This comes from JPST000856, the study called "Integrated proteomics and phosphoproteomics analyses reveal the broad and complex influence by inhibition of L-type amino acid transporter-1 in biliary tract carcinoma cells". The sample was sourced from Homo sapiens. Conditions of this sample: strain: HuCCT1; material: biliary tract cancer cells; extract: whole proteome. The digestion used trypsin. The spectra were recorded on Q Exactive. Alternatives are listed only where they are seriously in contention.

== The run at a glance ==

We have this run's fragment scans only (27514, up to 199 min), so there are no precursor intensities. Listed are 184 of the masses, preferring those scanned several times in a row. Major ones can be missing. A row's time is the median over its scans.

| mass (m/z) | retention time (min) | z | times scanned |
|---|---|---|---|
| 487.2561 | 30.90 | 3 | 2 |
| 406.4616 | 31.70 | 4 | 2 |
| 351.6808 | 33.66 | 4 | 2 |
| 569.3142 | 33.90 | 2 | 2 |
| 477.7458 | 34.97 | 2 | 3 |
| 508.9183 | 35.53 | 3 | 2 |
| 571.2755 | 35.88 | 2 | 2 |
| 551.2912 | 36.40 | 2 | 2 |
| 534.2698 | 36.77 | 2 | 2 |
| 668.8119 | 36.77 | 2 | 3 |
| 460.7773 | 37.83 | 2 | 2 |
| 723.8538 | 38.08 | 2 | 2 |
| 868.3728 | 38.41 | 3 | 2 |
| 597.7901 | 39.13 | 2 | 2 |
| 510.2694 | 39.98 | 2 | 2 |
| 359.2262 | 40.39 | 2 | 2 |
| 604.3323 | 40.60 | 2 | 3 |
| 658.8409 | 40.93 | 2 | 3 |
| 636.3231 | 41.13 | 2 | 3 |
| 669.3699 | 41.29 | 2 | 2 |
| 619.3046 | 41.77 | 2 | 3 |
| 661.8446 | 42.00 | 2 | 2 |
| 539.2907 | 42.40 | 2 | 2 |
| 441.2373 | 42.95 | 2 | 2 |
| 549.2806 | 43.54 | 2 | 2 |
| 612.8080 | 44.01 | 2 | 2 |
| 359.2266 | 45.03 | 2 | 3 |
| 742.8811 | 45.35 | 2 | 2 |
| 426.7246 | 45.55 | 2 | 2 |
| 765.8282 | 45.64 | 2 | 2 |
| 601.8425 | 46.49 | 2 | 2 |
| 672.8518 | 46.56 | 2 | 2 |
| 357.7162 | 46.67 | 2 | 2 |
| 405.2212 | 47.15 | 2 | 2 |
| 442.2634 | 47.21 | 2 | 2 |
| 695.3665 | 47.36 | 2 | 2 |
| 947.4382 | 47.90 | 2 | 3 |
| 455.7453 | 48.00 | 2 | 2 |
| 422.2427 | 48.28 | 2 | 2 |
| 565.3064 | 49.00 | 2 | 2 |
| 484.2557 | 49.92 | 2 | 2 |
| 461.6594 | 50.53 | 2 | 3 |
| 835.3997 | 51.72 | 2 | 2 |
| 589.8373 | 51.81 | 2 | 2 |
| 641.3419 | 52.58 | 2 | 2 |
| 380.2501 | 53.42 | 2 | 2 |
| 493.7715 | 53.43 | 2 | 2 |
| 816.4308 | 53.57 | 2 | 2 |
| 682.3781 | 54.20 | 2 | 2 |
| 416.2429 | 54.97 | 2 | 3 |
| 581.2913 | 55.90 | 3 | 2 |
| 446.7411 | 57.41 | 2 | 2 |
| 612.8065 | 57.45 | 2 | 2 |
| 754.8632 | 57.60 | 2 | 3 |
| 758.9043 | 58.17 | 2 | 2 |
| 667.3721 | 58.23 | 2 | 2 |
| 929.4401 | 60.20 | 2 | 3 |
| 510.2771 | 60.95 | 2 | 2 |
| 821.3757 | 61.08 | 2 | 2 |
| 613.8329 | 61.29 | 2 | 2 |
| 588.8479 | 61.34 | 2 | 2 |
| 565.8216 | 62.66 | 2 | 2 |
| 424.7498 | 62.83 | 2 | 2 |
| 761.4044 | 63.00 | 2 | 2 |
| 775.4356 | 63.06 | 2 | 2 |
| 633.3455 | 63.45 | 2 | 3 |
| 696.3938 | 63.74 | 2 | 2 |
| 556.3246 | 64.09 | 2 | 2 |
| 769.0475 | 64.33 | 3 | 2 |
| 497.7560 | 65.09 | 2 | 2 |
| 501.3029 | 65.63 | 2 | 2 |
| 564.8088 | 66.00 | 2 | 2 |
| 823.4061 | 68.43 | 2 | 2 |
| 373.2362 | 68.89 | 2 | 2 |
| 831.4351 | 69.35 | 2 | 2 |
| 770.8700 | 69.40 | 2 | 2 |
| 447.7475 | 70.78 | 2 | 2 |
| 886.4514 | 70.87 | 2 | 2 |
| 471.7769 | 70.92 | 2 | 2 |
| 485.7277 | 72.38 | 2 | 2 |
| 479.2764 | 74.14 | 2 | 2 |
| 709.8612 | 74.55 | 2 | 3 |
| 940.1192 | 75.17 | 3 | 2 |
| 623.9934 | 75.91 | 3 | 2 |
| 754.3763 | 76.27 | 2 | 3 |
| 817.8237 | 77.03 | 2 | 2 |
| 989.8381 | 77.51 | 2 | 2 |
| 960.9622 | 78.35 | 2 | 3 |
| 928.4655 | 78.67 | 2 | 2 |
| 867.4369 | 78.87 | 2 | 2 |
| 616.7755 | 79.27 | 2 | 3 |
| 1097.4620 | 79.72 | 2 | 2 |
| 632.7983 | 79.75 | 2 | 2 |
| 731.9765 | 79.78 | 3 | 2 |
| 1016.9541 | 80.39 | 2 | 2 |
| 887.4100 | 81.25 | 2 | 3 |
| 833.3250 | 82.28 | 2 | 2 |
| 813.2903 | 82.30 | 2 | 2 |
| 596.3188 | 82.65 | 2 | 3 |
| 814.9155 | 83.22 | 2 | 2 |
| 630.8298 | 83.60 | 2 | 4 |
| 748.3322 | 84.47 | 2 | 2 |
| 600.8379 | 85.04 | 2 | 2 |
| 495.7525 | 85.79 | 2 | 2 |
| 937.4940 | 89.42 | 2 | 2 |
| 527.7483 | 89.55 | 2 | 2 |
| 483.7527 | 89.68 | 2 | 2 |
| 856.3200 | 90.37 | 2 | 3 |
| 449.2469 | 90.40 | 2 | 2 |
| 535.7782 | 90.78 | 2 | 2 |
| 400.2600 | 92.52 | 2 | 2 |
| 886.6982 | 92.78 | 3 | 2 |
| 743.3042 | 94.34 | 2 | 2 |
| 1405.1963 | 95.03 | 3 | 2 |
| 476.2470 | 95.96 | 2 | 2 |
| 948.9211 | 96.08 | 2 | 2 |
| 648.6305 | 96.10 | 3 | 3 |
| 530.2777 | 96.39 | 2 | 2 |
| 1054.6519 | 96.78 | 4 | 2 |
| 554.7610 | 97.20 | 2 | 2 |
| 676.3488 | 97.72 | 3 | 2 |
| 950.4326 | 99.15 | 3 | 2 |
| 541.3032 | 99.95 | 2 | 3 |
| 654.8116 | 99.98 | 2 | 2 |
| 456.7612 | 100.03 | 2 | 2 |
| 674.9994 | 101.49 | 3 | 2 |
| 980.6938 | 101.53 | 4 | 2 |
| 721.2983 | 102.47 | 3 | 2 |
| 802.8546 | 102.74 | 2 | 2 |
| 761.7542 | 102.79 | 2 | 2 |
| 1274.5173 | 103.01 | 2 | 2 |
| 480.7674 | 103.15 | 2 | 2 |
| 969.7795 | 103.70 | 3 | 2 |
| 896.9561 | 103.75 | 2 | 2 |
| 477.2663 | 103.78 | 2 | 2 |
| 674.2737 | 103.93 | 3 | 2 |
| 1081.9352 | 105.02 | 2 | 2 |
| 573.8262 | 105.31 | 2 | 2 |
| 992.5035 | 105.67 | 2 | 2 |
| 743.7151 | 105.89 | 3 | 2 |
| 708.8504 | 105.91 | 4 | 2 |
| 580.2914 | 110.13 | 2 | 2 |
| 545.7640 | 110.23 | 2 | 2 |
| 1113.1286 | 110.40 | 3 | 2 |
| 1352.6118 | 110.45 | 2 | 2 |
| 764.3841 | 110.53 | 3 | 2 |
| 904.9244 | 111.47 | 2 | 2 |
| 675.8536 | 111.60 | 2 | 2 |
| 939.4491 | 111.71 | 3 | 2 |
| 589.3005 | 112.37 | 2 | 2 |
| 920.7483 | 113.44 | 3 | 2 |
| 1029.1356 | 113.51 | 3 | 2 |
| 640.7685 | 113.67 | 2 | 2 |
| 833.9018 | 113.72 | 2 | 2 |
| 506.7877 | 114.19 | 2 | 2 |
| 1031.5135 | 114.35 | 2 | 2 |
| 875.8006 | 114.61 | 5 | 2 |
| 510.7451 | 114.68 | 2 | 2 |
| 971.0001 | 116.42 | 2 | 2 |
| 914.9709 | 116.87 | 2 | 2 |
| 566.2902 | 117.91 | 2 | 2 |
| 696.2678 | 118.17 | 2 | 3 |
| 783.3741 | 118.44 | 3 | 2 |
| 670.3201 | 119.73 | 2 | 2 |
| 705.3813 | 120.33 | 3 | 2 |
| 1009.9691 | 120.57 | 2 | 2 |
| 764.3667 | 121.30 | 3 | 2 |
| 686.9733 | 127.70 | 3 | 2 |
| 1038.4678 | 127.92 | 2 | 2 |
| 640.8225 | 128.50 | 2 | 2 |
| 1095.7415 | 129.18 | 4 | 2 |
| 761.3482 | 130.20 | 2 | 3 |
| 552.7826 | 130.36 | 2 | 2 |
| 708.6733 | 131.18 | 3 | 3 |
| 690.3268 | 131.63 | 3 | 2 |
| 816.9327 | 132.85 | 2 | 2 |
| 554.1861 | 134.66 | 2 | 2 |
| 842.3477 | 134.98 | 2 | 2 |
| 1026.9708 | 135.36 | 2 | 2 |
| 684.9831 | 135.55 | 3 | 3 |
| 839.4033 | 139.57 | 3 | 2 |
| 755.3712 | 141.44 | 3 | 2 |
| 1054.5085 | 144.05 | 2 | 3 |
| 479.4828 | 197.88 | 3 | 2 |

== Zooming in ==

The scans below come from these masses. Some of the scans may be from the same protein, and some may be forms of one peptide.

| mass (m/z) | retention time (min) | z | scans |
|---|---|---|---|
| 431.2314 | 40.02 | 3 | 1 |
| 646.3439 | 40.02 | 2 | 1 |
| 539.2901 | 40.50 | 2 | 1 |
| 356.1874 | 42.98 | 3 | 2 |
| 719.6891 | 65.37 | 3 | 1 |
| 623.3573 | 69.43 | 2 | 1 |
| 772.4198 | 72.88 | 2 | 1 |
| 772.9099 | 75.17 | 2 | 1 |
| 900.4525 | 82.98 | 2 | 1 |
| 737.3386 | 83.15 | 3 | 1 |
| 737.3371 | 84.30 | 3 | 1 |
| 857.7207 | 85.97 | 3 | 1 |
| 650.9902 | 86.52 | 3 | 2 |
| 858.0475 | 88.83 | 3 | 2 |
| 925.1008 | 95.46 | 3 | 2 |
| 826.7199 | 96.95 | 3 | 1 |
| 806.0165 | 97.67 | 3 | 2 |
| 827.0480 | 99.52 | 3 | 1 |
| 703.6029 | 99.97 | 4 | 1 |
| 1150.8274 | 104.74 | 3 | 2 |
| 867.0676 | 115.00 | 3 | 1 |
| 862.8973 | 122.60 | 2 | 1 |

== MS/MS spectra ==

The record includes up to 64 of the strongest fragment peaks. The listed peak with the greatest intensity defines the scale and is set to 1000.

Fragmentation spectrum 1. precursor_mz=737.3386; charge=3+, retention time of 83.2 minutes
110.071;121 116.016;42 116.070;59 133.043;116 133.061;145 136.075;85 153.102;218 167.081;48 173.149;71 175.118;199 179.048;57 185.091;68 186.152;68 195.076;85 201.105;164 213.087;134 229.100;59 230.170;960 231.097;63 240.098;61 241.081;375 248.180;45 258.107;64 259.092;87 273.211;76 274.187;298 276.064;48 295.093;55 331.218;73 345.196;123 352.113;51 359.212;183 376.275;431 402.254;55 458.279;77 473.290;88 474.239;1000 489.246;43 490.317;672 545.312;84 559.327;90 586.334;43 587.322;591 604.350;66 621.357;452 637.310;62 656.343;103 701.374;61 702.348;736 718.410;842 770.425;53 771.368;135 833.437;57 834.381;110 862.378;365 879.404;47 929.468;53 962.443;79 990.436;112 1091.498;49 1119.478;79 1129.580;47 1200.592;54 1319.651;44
Possible peptides:
* (+229.16)-EDLN(+0.98)C(+57.02)QEEEDPMNK(+229.16), firm
Annotation: 133.043 [C(cam) immonium] | 185.091 [int DP-28] | 201.105 [int PM-28] | 213.087 [int DP] | 229.100 [int PM] | 230.170 [tag ion] | 231.097 [int EE-28] | 240.098 [int QE-18] | 241.081 [int EE-18] | 258.107 [int QE] | 259.092 [int EE] | 276.064 [int N(+0.98)C(+57.02)] | 331.218 [a1] | 359.212 [b1] | 376.275 [y1] | 473.290 [y2-17] | 474.239 [b2] | 490.317 [y2] | 559.327 [a3] | 587.322 [b3] | 621.357 [y3] | 702.348 [b4] | 718.410 [y4] | 833.437 [y5] | 834.381 [a5] | 862.378 [b5] | 962.443 [a6] | 990.436 [b6] | 1119.478 [b7]

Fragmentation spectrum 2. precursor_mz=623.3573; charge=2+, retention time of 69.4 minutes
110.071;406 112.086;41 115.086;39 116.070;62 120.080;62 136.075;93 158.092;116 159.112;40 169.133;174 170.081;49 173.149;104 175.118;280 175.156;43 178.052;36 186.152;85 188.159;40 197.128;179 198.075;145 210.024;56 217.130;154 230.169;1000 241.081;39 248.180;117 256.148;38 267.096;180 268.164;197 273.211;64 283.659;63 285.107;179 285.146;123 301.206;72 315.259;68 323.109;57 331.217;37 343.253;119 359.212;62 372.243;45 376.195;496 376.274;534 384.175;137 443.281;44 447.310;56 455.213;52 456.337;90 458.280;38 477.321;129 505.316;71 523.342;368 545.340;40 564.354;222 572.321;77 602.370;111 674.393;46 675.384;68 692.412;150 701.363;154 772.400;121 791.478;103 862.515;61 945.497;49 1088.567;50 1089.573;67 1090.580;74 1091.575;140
Possible peptides:
* (+229.16)-AAAEQ(+0.98)AISVR, fair
Annotation: 112.086 [R-17 immonium] | 158.092 [y1-17] | 175.118 [y1] | 230.169 [tag ion] | 273.211 [a1] | 301.206 [b1] | 372.243 [b2] | 443.281 [b3] | 545.340 [y5] | 572.321 [b4] | 701.363 [b5] | 772.400 [b6] | 945.497 [y9]

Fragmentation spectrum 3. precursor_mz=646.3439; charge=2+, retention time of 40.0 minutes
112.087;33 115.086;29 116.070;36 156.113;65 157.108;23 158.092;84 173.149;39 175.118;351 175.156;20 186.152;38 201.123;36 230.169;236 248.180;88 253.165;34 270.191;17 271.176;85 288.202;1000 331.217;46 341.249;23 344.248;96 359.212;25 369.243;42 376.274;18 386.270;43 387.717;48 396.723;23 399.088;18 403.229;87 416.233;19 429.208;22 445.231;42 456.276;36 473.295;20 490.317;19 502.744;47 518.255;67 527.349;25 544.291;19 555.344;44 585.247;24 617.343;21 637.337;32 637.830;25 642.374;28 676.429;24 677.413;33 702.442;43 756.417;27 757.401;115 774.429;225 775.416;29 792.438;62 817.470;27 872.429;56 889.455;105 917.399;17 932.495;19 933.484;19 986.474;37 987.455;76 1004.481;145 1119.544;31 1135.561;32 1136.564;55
Possible peptides:
* (+229.16)-RSVSDN(+0.98)DIR, firm
Annotation: 112.087 [R-17 immonium] | 157.108 [y1-18] | 158.092 [y1-17] | 175.118 [y1] | 230.169 [tag ion] | 270.191 [y2-18] | 271.176 [y2-17] | 288.202 [y2] | 386.270 [b1] | 387.717 [b5^2] | 403.229 [y3] | 445.231 [b6^2] | 456.276 [b2-17] | 502.744 [b7^2] | 518.255 [y4] | 555.344 [b3-17] | 637.337 [precursor-18^2] | 637.830 [precursor-17^2] | 642.374 [b4-17] | 756.417 [b5-18] | 757.401 [b5-17] | 774.429 [b5] | 872.429 [b6-17] | 889.455 [b6] | 986.474 [b7-18] | 987.455 [b7-17] | 1004.481 [b7]

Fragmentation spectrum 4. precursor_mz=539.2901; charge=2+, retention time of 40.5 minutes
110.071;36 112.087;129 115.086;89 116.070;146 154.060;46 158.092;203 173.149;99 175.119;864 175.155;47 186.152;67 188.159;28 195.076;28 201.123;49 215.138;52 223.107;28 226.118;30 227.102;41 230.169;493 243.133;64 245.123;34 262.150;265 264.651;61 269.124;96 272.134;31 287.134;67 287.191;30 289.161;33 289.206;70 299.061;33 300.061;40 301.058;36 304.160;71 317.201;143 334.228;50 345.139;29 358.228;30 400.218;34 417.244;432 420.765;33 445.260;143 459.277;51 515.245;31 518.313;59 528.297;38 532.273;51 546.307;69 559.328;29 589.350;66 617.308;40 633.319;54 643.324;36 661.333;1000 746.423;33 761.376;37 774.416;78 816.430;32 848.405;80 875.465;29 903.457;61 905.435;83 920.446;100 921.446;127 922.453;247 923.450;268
Possible peptides:
* (+229.16)-SQTDIER, firm
Annotation: 112.087 [R-17 immonium] | 158.092 [y1-17] | 175.119 [y1] | 215.138 [int IE-28] | 230.169 [tag ion] | 243.133 [int IE] | 287.134 [y2-17] | 289.206 [a1] | 304.160 [y2] | 317.201 [b1] | 345.139 [int QTD] | 400.218 [y3-17] | 417.244 [y3] | 445.260 [b2] | 515.245 [y4-17] | 518.313 [a3] | 528.297 [b3-18] | 532.273 [y4] | 546.307 [b3] | 633.319 [y5] | 643.324 [b4-18] | 661.333 [b4] | 746.423 [a5] | 761.376 [y6] | 774.416 [b5] | 875.465 [a6] | 903.457 [b6]

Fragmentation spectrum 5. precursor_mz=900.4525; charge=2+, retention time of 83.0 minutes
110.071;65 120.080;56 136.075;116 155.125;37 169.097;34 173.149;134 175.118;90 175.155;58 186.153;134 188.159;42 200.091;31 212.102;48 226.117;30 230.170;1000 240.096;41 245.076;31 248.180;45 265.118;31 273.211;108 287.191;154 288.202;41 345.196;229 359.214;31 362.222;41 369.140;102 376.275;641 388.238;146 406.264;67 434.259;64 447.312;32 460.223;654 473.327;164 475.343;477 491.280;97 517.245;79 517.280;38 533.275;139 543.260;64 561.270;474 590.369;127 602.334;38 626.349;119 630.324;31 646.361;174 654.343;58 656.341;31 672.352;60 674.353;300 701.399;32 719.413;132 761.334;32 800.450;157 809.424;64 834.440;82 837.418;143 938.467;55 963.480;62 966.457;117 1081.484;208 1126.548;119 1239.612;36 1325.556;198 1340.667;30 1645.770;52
Possible peptides:
* (+229.16)-DDTIYEDEDVK(+229.16), firm
Annotation: 136.075 [Y immonium] | 230.170 [tag ion] | 245.076 [int ED] | 345.196 [b1] | 376.275 [y1] | 460.223 [b2] | 475.343 [y2] | 533.275 [a3] | 543.260 [b3-18] | 561.270 [b3] | 590.369 [y3] | 646.361 [a4] | 656.341 [b4-18] | 674.353 [b4] | 701.399 [y4-18] | 719.413 [y4] | 809.424 [a5] | 834.440 [y5] | 837.418 [b5] | 938.467 [a6] | 963.480 [y6] | 966.457 [b6] | 1081.484 [b7] | 1126.548 [y7] | 1325.556 [b9] | 1340.667 [y9]

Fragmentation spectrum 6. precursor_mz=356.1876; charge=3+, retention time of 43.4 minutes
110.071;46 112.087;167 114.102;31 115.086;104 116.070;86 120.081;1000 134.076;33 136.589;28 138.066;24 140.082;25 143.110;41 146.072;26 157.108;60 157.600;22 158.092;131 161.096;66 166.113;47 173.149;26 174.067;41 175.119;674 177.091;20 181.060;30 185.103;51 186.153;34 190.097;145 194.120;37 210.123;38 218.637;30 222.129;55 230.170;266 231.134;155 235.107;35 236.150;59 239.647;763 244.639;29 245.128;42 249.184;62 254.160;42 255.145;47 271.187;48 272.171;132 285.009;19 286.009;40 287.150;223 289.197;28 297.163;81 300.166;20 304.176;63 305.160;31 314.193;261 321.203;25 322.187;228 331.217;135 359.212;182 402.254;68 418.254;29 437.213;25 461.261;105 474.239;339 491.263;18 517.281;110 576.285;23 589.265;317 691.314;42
Possible peptides: no reliable match

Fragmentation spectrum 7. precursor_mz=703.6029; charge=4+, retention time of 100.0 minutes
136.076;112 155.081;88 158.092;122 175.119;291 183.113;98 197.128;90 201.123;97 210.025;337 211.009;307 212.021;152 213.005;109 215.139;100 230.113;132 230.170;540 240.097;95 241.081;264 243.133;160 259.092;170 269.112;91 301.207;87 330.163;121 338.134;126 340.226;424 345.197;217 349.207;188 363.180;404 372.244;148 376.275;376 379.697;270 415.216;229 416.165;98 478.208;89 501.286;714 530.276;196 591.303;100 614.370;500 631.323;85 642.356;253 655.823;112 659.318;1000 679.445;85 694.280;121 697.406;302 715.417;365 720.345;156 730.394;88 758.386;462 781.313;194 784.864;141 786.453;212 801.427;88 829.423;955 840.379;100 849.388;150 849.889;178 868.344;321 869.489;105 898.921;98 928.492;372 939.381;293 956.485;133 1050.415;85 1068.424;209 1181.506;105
Possible peptides:
* (+229.16)-AAELTATQVEEEEEEEDFRK(+229.16), firm
Annotation: 230.170 [tag ion] | 301.207 [b1] | 340.226 [y3^2] | 372.244 [b2] | 376.275 [y1] | 415.216 [int AELT] | 501.286 [b3] | 591.303 [y7^2] | 614.370 [b4] | 655.823 [y8^2] | 679.445 [y3] | 697.406 [b5-18] | 715.417 [b5] | 720.345 [y9^2] | 784.864 [y10^2] | 786.453 [b6] | 840.379 [y11-18^2] | 849.388 [y11^2] | 849.889 [y11^2 isotope] | 869.489 [b7-18] | 898.921 [y12^2]

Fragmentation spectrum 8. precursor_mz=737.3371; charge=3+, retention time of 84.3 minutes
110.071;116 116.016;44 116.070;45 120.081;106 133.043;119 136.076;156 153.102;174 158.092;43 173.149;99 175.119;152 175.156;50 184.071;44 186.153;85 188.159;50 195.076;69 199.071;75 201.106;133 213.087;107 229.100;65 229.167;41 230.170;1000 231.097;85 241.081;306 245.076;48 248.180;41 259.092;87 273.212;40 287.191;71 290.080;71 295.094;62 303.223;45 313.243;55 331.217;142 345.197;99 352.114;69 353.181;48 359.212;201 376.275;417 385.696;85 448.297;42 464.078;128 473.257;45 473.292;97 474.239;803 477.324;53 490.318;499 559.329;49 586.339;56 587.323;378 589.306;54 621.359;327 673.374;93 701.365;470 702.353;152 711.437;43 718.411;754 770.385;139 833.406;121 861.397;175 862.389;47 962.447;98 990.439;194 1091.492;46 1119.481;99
Same precursor as scan 1. A modification may sit on another residue here, which would move the fragments between the two sites. Shared peaks include scan 1's b2, b3, b6, b7, y1, y2, y3 and y4.
Possible peptides:
* (+229.16)-EDLNC(+57.02)Q(+0.98)EEEDPMNK(+229.16), good
Annotation: 133.043 [C(cam) immonium] | 201.106 [int PM-28] | 213.087 [int DP] | 229.100 [int PM] | 230.170 [tag ion] | 231.097 [int Q(+0.98)E-28] | 241.081 [int Q(+0.98)E-18] | 245.076 [int ED] | 259.092 [int Q(+0.98)E] | 290.080 [int C(+57.02)Q(+0.98)] | 331.217 [a1] | 359.212 [b1] | 376.275 [y1] | 473.292 [y2-17] | 474.239 [b2] | 490.318 [y2] | 559.329 [a3] | 587.323 [b3] | 621.359 [y3] | 673.374 [a4] | 701.365 [b4] | 718.411 [y4] | 833.406 [a5] | 861.397 [b5] | 962.447 [a6] | 990.439 [b6] | 1091.492 [a7] | 1119.481 [b7]

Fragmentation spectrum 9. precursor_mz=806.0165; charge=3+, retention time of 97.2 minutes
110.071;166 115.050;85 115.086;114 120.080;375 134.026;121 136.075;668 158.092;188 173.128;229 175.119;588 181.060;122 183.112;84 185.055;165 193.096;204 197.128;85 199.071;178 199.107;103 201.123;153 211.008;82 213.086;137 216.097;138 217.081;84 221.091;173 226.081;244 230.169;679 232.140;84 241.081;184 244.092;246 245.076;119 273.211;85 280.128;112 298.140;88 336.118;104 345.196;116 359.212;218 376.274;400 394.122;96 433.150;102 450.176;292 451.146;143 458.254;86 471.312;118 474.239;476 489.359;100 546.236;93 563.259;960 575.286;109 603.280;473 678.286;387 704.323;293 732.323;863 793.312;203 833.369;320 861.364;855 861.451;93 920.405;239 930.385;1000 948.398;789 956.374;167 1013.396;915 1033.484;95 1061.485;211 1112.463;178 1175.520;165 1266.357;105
Possible peptides: unknown

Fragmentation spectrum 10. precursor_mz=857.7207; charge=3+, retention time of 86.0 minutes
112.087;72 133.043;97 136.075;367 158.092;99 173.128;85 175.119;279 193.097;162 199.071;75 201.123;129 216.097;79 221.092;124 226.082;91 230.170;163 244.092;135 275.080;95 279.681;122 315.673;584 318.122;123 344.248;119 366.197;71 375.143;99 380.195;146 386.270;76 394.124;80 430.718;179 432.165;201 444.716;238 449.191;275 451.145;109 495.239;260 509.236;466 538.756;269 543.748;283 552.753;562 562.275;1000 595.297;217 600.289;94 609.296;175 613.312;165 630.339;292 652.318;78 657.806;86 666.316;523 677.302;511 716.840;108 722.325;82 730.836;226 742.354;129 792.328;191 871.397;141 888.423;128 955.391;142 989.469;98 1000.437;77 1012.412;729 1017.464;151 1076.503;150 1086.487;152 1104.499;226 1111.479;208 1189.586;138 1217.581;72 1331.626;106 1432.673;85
Possible peptides:
* (+229.16)-REDEEESLNEVGYDDIGGC(+57.02)R, firm
Annotation: 112.087 [R-17 immonium] | 133.043 [C(cam) immonium] | 136.075 [Y immonium] | 158.092 [y1-17] | 173.128 [int SL-28] | 175.119 [y1] | 193.097 [int GY-28] | 201.123 [int SL] | 216.097 [int NE-28] | 221.092 [int GY] | 226.082 [int NE-18] | 230.170 [tag ion] | 244.092 [int NE] | 275.080 [int GGC(+57.02)] | 315.673 [b3^2] | 318.122 [y2-17] | 375.143 [y3-17] | 380.195 [b4^2] | 386.270 [b1] | 394.124 [int YDD] | 432.165 [y4-17] | 444.716 [b5^2] | 449.191 [y4] | 451.145 [int GYDD] | 509.236 [b6^2] | 543.748 [b7-18^2] | 552.753 [b7^2] | 562.275 [y5] | 600.289 [b8-18^2] | 609.296 [b8^2] | 613.312 [b3-17] | 630.339 [b3] | 657.806 [b9-17^2] | 666.316 [b9^2] | 677.302 [y6] | 722.325 [b10-17^2] | 730.836 [b10^2] | 742.354 [b4-17] | 792.328 [y7] | 871.397 [b5-17] | 888.423 [b5] | 955.391 [y8] | 989.469 [a6] | 1000.437 [b6-17] | 1012.412 [y9] | 1017.464 [b6] | 1076.503 [a7] | 1086.487 [b7-18] | 1104.499 [b7] | 1111.479 [y10] | 1189.586 [a8] | 1217.581 [b8] | 1331.626 [b9]

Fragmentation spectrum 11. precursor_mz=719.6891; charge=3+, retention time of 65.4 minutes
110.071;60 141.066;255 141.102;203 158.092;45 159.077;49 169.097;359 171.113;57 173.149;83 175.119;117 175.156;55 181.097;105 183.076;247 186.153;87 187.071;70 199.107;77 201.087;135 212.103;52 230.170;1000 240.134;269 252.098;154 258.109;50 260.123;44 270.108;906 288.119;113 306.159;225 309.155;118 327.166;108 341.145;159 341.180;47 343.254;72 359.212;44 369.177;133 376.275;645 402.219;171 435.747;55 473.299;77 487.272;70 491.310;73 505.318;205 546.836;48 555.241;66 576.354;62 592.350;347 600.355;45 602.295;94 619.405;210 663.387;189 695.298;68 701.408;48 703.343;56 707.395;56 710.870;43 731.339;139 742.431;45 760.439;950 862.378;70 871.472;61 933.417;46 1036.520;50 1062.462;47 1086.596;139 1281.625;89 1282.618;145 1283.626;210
Possible peptides:
* (+42.01)-SASAPAAEGEGTPTQPASEK(+229.16), good
Annotation: 141.066 [int AS-18] | 141.102 [int AP-28] | 159.077 [int AS] | 169.097 [int AP] | 171.113 [int TP-28] | 181.097 [int TP-18] | 183.076 [b2-18] | 187.071 [int EG] | 199.107 [int TP] | 201.087 [b2] | 230.170 [tag ion] | 240.134 [int APA] | 258.109 [int AEG] | 260.123 [a3] | 270.108 [b3-18] | 288.119 [b3] | 309.155 [int PTQ-18] | 327.166 [int PTQ] | 341.145 [b4-18] | 369.177 [int PAAE] | 376.275 [y1] | 435.747 [y6-18^2] | 505.318 [y2] | 555.241 [int PAAEGE] | 592.350 [y3] | 663.387 [y4] | 742.431 [y5-18] | 760.439 [y5] | 871.472 [y6-17] | 1086.596 [y8]

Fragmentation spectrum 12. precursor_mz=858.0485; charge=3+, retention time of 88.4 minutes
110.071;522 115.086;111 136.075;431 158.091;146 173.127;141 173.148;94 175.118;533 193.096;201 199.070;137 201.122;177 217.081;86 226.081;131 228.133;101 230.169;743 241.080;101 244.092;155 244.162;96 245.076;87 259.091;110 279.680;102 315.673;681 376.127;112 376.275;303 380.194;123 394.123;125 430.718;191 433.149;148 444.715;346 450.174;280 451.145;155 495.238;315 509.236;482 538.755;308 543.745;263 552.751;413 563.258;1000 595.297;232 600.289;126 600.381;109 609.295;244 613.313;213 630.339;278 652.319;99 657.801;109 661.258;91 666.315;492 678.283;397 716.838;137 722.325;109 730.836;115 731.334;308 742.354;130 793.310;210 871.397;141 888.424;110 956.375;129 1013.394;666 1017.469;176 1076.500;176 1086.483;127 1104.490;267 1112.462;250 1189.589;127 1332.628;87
Possible peptides: no confident match

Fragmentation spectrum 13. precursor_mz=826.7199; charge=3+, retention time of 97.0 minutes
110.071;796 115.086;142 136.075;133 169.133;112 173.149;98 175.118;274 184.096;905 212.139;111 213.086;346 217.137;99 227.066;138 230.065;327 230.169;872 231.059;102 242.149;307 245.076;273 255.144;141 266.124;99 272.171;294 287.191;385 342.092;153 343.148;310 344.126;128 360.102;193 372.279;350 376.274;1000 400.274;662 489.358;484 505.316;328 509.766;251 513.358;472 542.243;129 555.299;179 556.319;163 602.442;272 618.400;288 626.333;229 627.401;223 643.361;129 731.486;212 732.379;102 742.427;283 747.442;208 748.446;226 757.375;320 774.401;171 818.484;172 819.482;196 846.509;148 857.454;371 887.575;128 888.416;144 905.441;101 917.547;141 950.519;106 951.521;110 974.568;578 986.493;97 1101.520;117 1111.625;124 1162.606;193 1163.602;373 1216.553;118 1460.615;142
Possible peptides:
* (+229.16)-GIINDDEDDEDLMMASGRPR, firm
Annotation: 175.118 [y1] | 230.169 [tag ion] | 255.144 [y2-17] | 272.171 [y2] | 287.191 [b1] | 342.092 [int DDE-18] | 360.102 [int DDE] | 372.279 [a2] | 400.274 [b2] | 509.766 [y9^2] | 513.358 [b3] | 555.299 [y5-17] | 626.333 [y6-17] | 627.401 [b4] | 643.361 [y6] | 742.427 [b5] | 757.375 [y7-17] | 774.401 [y7] | 857.454 [b6] | 888.416 [y8-17] | 905.441 [y8] | 986.493 [b7] | 1101.520 [b8] | 1216.553 [b9] | 1460.615 [b11]

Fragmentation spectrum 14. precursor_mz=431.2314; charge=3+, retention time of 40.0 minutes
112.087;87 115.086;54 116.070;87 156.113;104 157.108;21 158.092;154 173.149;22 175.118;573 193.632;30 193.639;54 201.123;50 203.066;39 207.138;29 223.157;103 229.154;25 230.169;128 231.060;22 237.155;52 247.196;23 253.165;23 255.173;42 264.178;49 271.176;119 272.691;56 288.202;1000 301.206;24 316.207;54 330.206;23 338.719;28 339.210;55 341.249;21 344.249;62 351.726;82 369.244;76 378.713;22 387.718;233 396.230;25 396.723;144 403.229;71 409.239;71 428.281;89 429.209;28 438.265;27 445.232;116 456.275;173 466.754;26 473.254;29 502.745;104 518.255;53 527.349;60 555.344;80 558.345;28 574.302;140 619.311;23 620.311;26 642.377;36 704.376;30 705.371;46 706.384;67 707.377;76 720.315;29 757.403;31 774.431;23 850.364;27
The same neutral mass as scan 3, at another charge and at about the same time. The peaks in common include scan 3's b5, b5^2, b6^2, b7^2, y1, y2, y3 and y4.
Possible peptides:
* (+229.16)-RSVSDN(+0.98)DIR, firm
Annotation: 112.087 [R-17 immonium] | 157.108 [y1-18] | 158.092 [y1-17] | 175.118 [y1] | 193.639 [b1^2] | 203.066 [int SD] | 230.169 [tag ion] | 231.060 [int DN(+0.98)] | 237.155 [b2^2] | 271.176 [y2-17] | 288.202 [y2] | 330.206 [b4^2] | 378.713 [b5-18^2] | 387.718 [b5^2] | 403.229 [y3] | 445.232 [b6^2] | 456.275 [b2-17] | 502.745 [b7^2] | 518.255 [y4] | 555.344 [b3-17] | 642.377 [b4-17] | 720.315 [y6] | 757.403 [b5-17] | 774.431 [b5]

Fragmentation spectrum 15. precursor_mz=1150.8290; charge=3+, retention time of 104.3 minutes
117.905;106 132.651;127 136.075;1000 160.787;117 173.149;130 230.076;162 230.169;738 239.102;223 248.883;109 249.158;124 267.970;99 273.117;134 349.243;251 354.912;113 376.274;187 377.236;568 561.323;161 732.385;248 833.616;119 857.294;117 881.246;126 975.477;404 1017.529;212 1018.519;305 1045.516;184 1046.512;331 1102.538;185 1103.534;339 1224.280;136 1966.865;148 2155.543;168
Possible peptides:
* (+229.16)-FPSGNQ(+0.98)GGAGPSQGSGGGTGGSVYTEDNDDDLYG, tentative
* (+229.16)-FPSGN(+0.98)QGGAGPSQGSGGGTGGSVYTEDNDDDLYG, speculative
The peaks do not settle the modification site.
Annotation (first sequence): 136.075 [Y immonium] | 230.076 [int DN] | 230.169 [tag ion] | 239.102 [y2] | 273.117 [int SQG] | 349.243 [a1] | 377.236 [b1] | 561.323 [b3] | 732.385 [b5] | 975.477 [b8] | 1018.519 [a9] | 1046.512 [b9] | 1103.534 [b10]

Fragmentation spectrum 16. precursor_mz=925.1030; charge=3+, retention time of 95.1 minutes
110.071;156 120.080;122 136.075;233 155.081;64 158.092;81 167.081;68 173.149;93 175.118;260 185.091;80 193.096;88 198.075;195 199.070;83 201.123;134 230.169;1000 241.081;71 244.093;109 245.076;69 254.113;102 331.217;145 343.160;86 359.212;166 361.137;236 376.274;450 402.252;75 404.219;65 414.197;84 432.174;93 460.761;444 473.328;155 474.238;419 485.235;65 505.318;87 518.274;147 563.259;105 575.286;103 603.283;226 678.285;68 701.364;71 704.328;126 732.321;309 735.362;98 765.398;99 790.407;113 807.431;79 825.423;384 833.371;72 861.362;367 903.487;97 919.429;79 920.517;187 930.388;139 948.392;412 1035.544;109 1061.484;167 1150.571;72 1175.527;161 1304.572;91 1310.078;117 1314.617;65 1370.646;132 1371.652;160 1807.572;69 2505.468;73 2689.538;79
Possible peptides: none found

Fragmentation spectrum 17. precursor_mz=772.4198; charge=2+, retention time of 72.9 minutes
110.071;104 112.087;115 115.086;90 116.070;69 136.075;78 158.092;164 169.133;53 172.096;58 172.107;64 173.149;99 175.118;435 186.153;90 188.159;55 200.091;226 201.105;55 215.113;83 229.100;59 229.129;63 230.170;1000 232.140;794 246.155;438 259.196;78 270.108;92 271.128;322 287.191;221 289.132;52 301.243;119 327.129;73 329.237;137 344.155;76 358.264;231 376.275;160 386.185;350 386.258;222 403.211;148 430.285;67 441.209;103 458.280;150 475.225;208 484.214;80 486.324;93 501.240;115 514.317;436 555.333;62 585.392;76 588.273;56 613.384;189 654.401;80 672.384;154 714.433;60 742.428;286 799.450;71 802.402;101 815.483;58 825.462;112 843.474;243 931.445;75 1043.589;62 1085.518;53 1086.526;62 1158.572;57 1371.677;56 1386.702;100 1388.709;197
Possible peptides:
* (+229.16)-GVQVETISPGDGR, firm
Annotation: 112.087 [R-17 immonium] | 158.092 [y1-17] | 175.118 [y1] | 215.113 [y2-17] | 230.170 [tag ion] | 232.140 [y2] | 259.196 [a1] | 270.108 [int PGD] | 287.191 [b1] | 327.129 [int PGDG] | 358.264 [a2] | 386.258 [b2] | 484.214 [y5-17] | 486.324 [a3] | 501.240 [y5] | 514.317 [b3] | 585.392 [a4] | 588.273 [y6] | 613.384 [b4] | 714.433 [a5] | 742.428 [b5] | 802.402 [y8] | 815.483 [a6] | 825.462 [b6-18] | 843.474 [b6] | 931.445 [y9] | 1043.589 [b8] | 1158.572 [y11]

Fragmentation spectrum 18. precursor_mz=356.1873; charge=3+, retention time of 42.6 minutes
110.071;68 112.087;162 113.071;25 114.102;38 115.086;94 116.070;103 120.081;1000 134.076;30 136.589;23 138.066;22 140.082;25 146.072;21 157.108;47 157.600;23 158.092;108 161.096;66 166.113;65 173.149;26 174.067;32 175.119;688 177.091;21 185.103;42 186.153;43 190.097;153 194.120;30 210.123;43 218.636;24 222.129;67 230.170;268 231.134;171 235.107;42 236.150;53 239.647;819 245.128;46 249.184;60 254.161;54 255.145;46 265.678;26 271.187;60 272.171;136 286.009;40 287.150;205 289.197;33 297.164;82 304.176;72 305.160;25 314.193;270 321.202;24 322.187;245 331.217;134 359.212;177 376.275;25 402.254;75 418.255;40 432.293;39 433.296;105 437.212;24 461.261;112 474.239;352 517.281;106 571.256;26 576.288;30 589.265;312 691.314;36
Possible peptides: unassigned

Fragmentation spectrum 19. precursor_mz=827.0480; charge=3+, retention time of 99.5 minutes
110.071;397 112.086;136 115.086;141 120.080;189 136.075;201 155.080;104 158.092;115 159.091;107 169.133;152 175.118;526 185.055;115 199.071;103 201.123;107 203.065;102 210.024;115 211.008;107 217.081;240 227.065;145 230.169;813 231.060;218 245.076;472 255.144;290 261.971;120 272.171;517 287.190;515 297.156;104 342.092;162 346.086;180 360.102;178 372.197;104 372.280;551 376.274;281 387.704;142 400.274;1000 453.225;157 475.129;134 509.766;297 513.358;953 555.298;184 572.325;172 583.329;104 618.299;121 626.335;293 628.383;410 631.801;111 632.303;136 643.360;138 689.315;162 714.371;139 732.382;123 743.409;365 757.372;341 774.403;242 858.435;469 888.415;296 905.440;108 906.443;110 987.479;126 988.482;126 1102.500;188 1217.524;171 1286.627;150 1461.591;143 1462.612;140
Against scan 13, this peptide measures about 0.98 Da heavier. Recurring here: scan 13's b2, b3, y1, y2, y6, y7, y8 and y9^2. Shifted by that mass: scan 13's b4 to 628.383, b5 to 743.409, b6 to 858.435, b7 to 987.479, b8 to 1102.500.
Possible peptides:
* (+229.16)-GIIN(+0.98)DDEDDEDLMMASGRPR, firm
Annotation: 112.086 [R-17 immonium] | 158.092 [y1-17] | 175.118 [y1] | 203.065 [int N(+0.98)D-28] | 217.081 [int DE-28] | 227.065 [int DE-18] | 230.169 [tag ion] | 231.060 [int N(+0.98)D] | 245.076 [int DE] | 255.144 [y2-17] | 272.171 [y2] | 287.190 [b1] | 342.092 [int DDE-18] | 346.086 [int N(+0.98)DD] | 360.102 [int DDE] | 372.197 [int ASGR] | 372.280 [a2] | 387.704 [y7^2] | 400.274 [b2] | 453.225 [y8^2] | 475.129 [int N(+0.98)DDE] | 509.766 [y9^2] | 513.358 [b3] | 555.298 [y5-17] | 572.325 [y5] | 626.335 [y6-17] | 628.383 [b4] | 631.801 [y11^2] | 632.303 [y11^2 isotope] | 643.360 [y6] | 689.315 [y12^2] | 743.409 [b5] | 757.372 [y7-17] | 774.403 [y7] | 858.435 [b6] | 888.415 [y8-17] | 905.440 [y8] | 906.443 [y8 isotope] | 987.479 [b7] | 988.482 [b7 isotope] | 1102.500 [b8] | 1217.524 [b9] | 1461.591 [b11]

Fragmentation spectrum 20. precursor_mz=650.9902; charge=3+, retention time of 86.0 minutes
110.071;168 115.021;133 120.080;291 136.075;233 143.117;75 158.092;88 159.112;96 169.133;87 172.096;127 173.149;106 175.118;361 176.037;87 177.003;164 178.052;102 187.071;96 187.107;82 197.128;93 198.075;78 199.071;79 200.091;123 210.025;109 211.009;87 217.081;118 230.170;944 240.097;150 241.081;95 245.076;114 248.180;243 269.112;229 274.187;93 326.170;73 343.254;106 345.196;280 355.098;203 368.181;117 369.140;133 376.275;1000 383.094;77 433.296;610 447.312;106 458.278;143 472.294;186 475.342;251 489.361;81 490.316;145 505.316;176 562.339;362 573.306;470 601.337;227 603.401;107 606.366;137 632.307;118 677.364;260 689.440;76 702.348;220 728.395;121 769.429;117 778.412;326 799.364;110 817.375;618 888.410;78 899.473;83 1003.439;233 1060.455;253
Possible peptides:
* (+229.16)-DLDEDAN(+0.98)GITDEGK(+229.16), firm
Annotation: 230.170 [tag ion] | 345.196 [b1] | 376.275 [y1] | 433.296 [y2] | 458.278 [b2] | 562.339 [y3] | 573.306 [b3] | 677.364 [y4] | 702.348 [b4] | 778.412 [y5] | 799.364 [b5-18] | 817.375 [b5] | 888.410 [b6] | 1003.439 [b7] | 1060.455 [b8]

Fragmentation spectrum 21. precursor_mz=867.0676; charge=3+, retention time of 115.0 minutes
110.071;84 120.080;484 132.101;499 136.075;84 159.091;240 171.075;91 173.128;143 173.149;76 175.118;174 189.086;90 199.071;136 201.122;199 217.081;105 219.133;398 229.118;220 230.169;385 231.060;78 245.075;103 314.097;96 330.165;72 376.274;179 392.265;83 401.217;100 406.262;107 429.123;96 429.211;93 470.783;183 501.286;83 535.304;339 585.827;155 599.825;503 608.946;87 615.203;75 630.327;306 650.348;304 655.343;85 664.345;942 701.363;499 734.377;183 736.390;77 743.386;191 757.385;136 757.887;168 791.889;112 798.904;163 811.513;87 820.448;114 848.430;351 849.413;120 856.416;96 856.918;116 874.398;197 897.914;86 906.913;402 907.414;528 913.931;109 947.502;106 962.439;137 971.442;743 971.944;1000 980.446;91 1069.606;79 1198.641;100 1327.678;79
Possible peptides:
* (+229.16)-SK(+229.16)HEEEEWT(+79.97)DDDLVESL, firm
Annotation: 110.071 [H immonium] | 132.101 [y1] | 159.091 [W immonium] | 201.122 [y2-18] | 219.133 [y2] | 230.169 [tag ion] | 330.165 [y3-18] | 406.262 [b3^2] | 470.783 [b4^2] | 535.304 [b5^2] | 599.825 [b6^2] | 655.343 [b7-18^2] | 664.345 [b7^2] | 757.385 [b8^2] | 757.887 [b8^2 isotope] | 798.904 [b9-98^2] | 811.513 [b3] | 856.416 [b10-98^2] | 856.918 [b10-98^2 isotope] | 913.931 [b11-98^2] | 971.442 [b12-98^2] | 971.944 [b12-98^2 isotope] | 1069.606 [b5] | 1198.641 [b6] | 1327.678 [b7]

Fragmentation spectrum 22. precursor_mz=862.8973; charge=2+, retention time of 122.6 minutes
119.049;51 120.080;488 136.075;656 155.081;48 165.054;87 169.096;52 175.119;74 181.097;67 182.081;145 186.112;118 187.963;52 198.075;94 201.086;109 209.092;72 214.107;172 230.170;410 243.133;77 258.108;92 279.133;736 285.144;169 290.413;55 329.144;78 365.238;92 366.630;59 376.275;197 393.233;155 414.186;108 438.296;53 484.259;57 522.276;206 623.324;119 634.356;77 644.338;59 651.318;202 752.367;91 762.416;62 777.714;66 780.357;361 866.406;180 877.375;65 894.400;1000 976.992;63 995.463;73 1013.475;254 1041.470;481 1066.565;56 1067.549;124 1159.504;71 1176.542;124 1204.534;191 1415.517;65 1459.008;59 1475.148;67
Possible peptides:
* (+229.16)-YEEENFYLEPY, firm
Annotation: 120.080 [F immonium] | 136.075 [Y immonium] | 182.081 [y1] | 230.170 [tag ion] | 243.133 [int LE] | 279.133 [y2] | 365.238 [a1] | 393.233 [b1] | 522.276 [b2] | 623.324 [a3] | 651.318 [b3] | 752.367 [a4] | 780.357 [b4] | 866.406 [a5] | 877.375 [b5-17] | 894.400 [b5] | 1013.475 [a6] | 1041.470 [b6] | 1176.542 [a7] | 1204.534 [b7]

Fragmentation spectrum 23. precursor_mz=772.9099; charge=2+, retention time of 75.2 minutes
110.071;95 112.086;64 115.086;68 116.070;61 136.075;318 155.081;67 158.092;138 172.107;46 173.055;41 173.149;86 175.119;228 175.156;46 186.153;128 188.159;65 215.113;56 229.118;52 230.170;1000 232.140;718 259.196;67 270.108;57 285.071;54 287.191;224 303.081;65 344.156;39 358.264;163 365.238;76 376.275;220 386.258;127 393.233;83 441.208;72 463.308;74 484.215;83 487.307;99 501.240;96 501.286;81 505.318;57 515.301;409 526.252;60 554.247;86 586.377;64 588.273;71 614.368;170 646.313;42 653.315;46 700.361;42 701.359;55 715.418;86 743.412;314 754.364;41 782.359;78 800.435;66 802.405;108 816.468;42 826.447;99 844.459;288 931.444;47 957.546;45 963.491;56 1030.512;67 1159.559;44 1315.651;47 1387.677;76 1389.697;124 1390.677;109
Against scan 17, the neutral mass is about 0.98 Da heavier. The peaks in common include that scan's b1, b2, y1, y2, y5, y6, y8 and y9. Shifted by that mass: scan 17's b3 to 515.301, b4 to 614.368, b5 to 743.412, b6 to 844.459, y11 to 1159.559.
Possible peptides:
* (+229.16)-GVQ(+0.98)VETISPGDGR, firm
Annotation: 112.086 [R-17 immonium] | 155.081 [int PG] | 158.092 [y1-17] | 173.055 [int GD] | 175.119 [y1] | 215.113 [y2-17] | 229.118 [int VQ(+0.98)] | 230.170 [tag ion] | 232.140 [y2] | 259.196 [a1] | 270.108 [int PGD] | 287.191 [b1] | 358.264 [a2] | 386.258 [b2] | 484.215 [y5-17] | 487.307 [a3] | 501.240 [y5] | 515.301 [b3] | 586.377 [a4] | 588.273 [y6] | 614.368 [b4] | 701.359 [y7] | 715.418 [a5] | 743.412 [b5] | 802.405 [y8] | 816.468 [a6] | 826.447 [b6-18] | 844.459 [b6] | 931.444 [y9] | 957.546 [b7] | 1030.512 [y10] | 1159.559 [y11]

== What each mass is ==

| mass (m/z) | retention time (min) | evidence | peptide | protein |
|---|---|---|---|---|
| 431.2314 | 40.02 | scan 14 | (+229.16)-RSVSDN(+0.98)DIR | VCP |
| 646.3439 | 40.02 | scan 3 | (+229.16)-RSVSDN(+0.98)DIR | VCP |
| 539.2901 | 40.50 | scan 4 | (+229.16)-SQTDIER | OSBPL3 |
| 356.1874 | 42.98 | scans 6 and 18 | unknown | - |
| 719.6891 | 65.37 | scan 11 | (+42.01)-SASAPAAEGEGTPTQPASEK(+229.16) | DEK |
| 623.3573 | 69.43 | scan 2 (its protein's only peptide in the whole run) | (+229.16)-AAAEQ(+0.98)AISVR (uncertain) | EXOSC10, if the peptide is right (rests on one peptide) |
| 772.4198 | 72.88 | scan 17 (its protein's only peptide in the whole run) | (+229.16)-GVQVETISPGDGR | FKBP1A (rests on one peptide) |
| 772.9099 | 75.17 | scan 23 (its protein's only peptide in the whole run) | (+229.16)-GVQ(+0.98)VETISPGDGR | FKBP1A (rests on one peptide) |
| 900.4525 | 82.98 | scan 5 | (+229.16)-DDTIYEDEDVK(+229.16) | UQCRB |
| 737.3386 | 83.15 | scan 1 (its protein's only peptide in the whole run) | (+229.16)-EDLN(+0.98)C(+57.02)QEEEDPMNK(+229.16) | EIF3G (rests on one peptide) |
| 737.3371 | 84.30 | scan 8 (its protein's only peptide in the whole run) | (+229.16)-EDLNC(+57.02)Q(+0.98)EEEDPMNK(+229.16) | EIF3G (rests on one peptide) |
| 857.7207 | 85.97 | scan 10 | (+229.16)-REDEEESLNEVGYDDIGGC(+57.02)R | VCP |
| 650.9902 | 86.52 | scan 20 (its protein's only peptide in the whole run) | (+229.16)-DLDEDAN(+0.98)GITDEGK(+229.16) | DNTTIP2 (rests on one peptide) |
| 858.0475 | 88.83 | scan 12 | unknown | - |
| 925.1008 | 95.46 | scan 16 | unknown | - |
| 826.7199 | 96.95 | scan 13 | (+229.16)-GIINDDEDDEDLMMASGRPR | WDHD1 |
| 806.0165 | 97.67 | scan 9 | unknown | - |
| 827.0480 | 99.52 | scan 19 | (+229.16)-GIIN(+0.98)DDEDDEDLMMASGRPR | WDHD1 |
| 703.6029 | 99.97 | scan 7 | (+229.16)-AAELTATQVEEEEEEEDFRK(+229.16) | WDHD1 |
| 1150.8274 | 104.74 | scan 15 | (+229.16)-FPSGNQ(+0.98)GGAGPSQGSGGGTGGSVYTEDNDDDLYG (uncertain) | VCP, if the peptide is right |
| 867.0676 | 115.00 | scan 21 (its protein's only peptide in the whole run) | (+229.16)-SK(+229.16)HEEEEWT(+79.97)DDDLVESL | CCNH (rests on one peptide) |
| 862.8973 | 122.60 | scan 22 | (+229.16)-YEEENFYLEPY | UQCRB |

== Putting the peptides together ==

- Scans 3, 10 and 14: 2 peptides of Transitional endoplasmic reticulum ATPase (VCP, P55072). These scans cover residues 191-210 and 745-753 of its 806 residues. Scan 15 may belong here too.
- Scans 5 and 22: 2 peptides of Cytochrome b-c1 complex subunit 7 (UQCRB, P14927). These scans cover residues 35-45 and 84-94 of its 111 residues.
- Scans 7, 13 and 19: 2 peptides of WD repeat and HMG-box DNA-binding protein 1 (WDHD1, O75717). These scans cover residues 352-371 and 820-839 of its 1129 residues.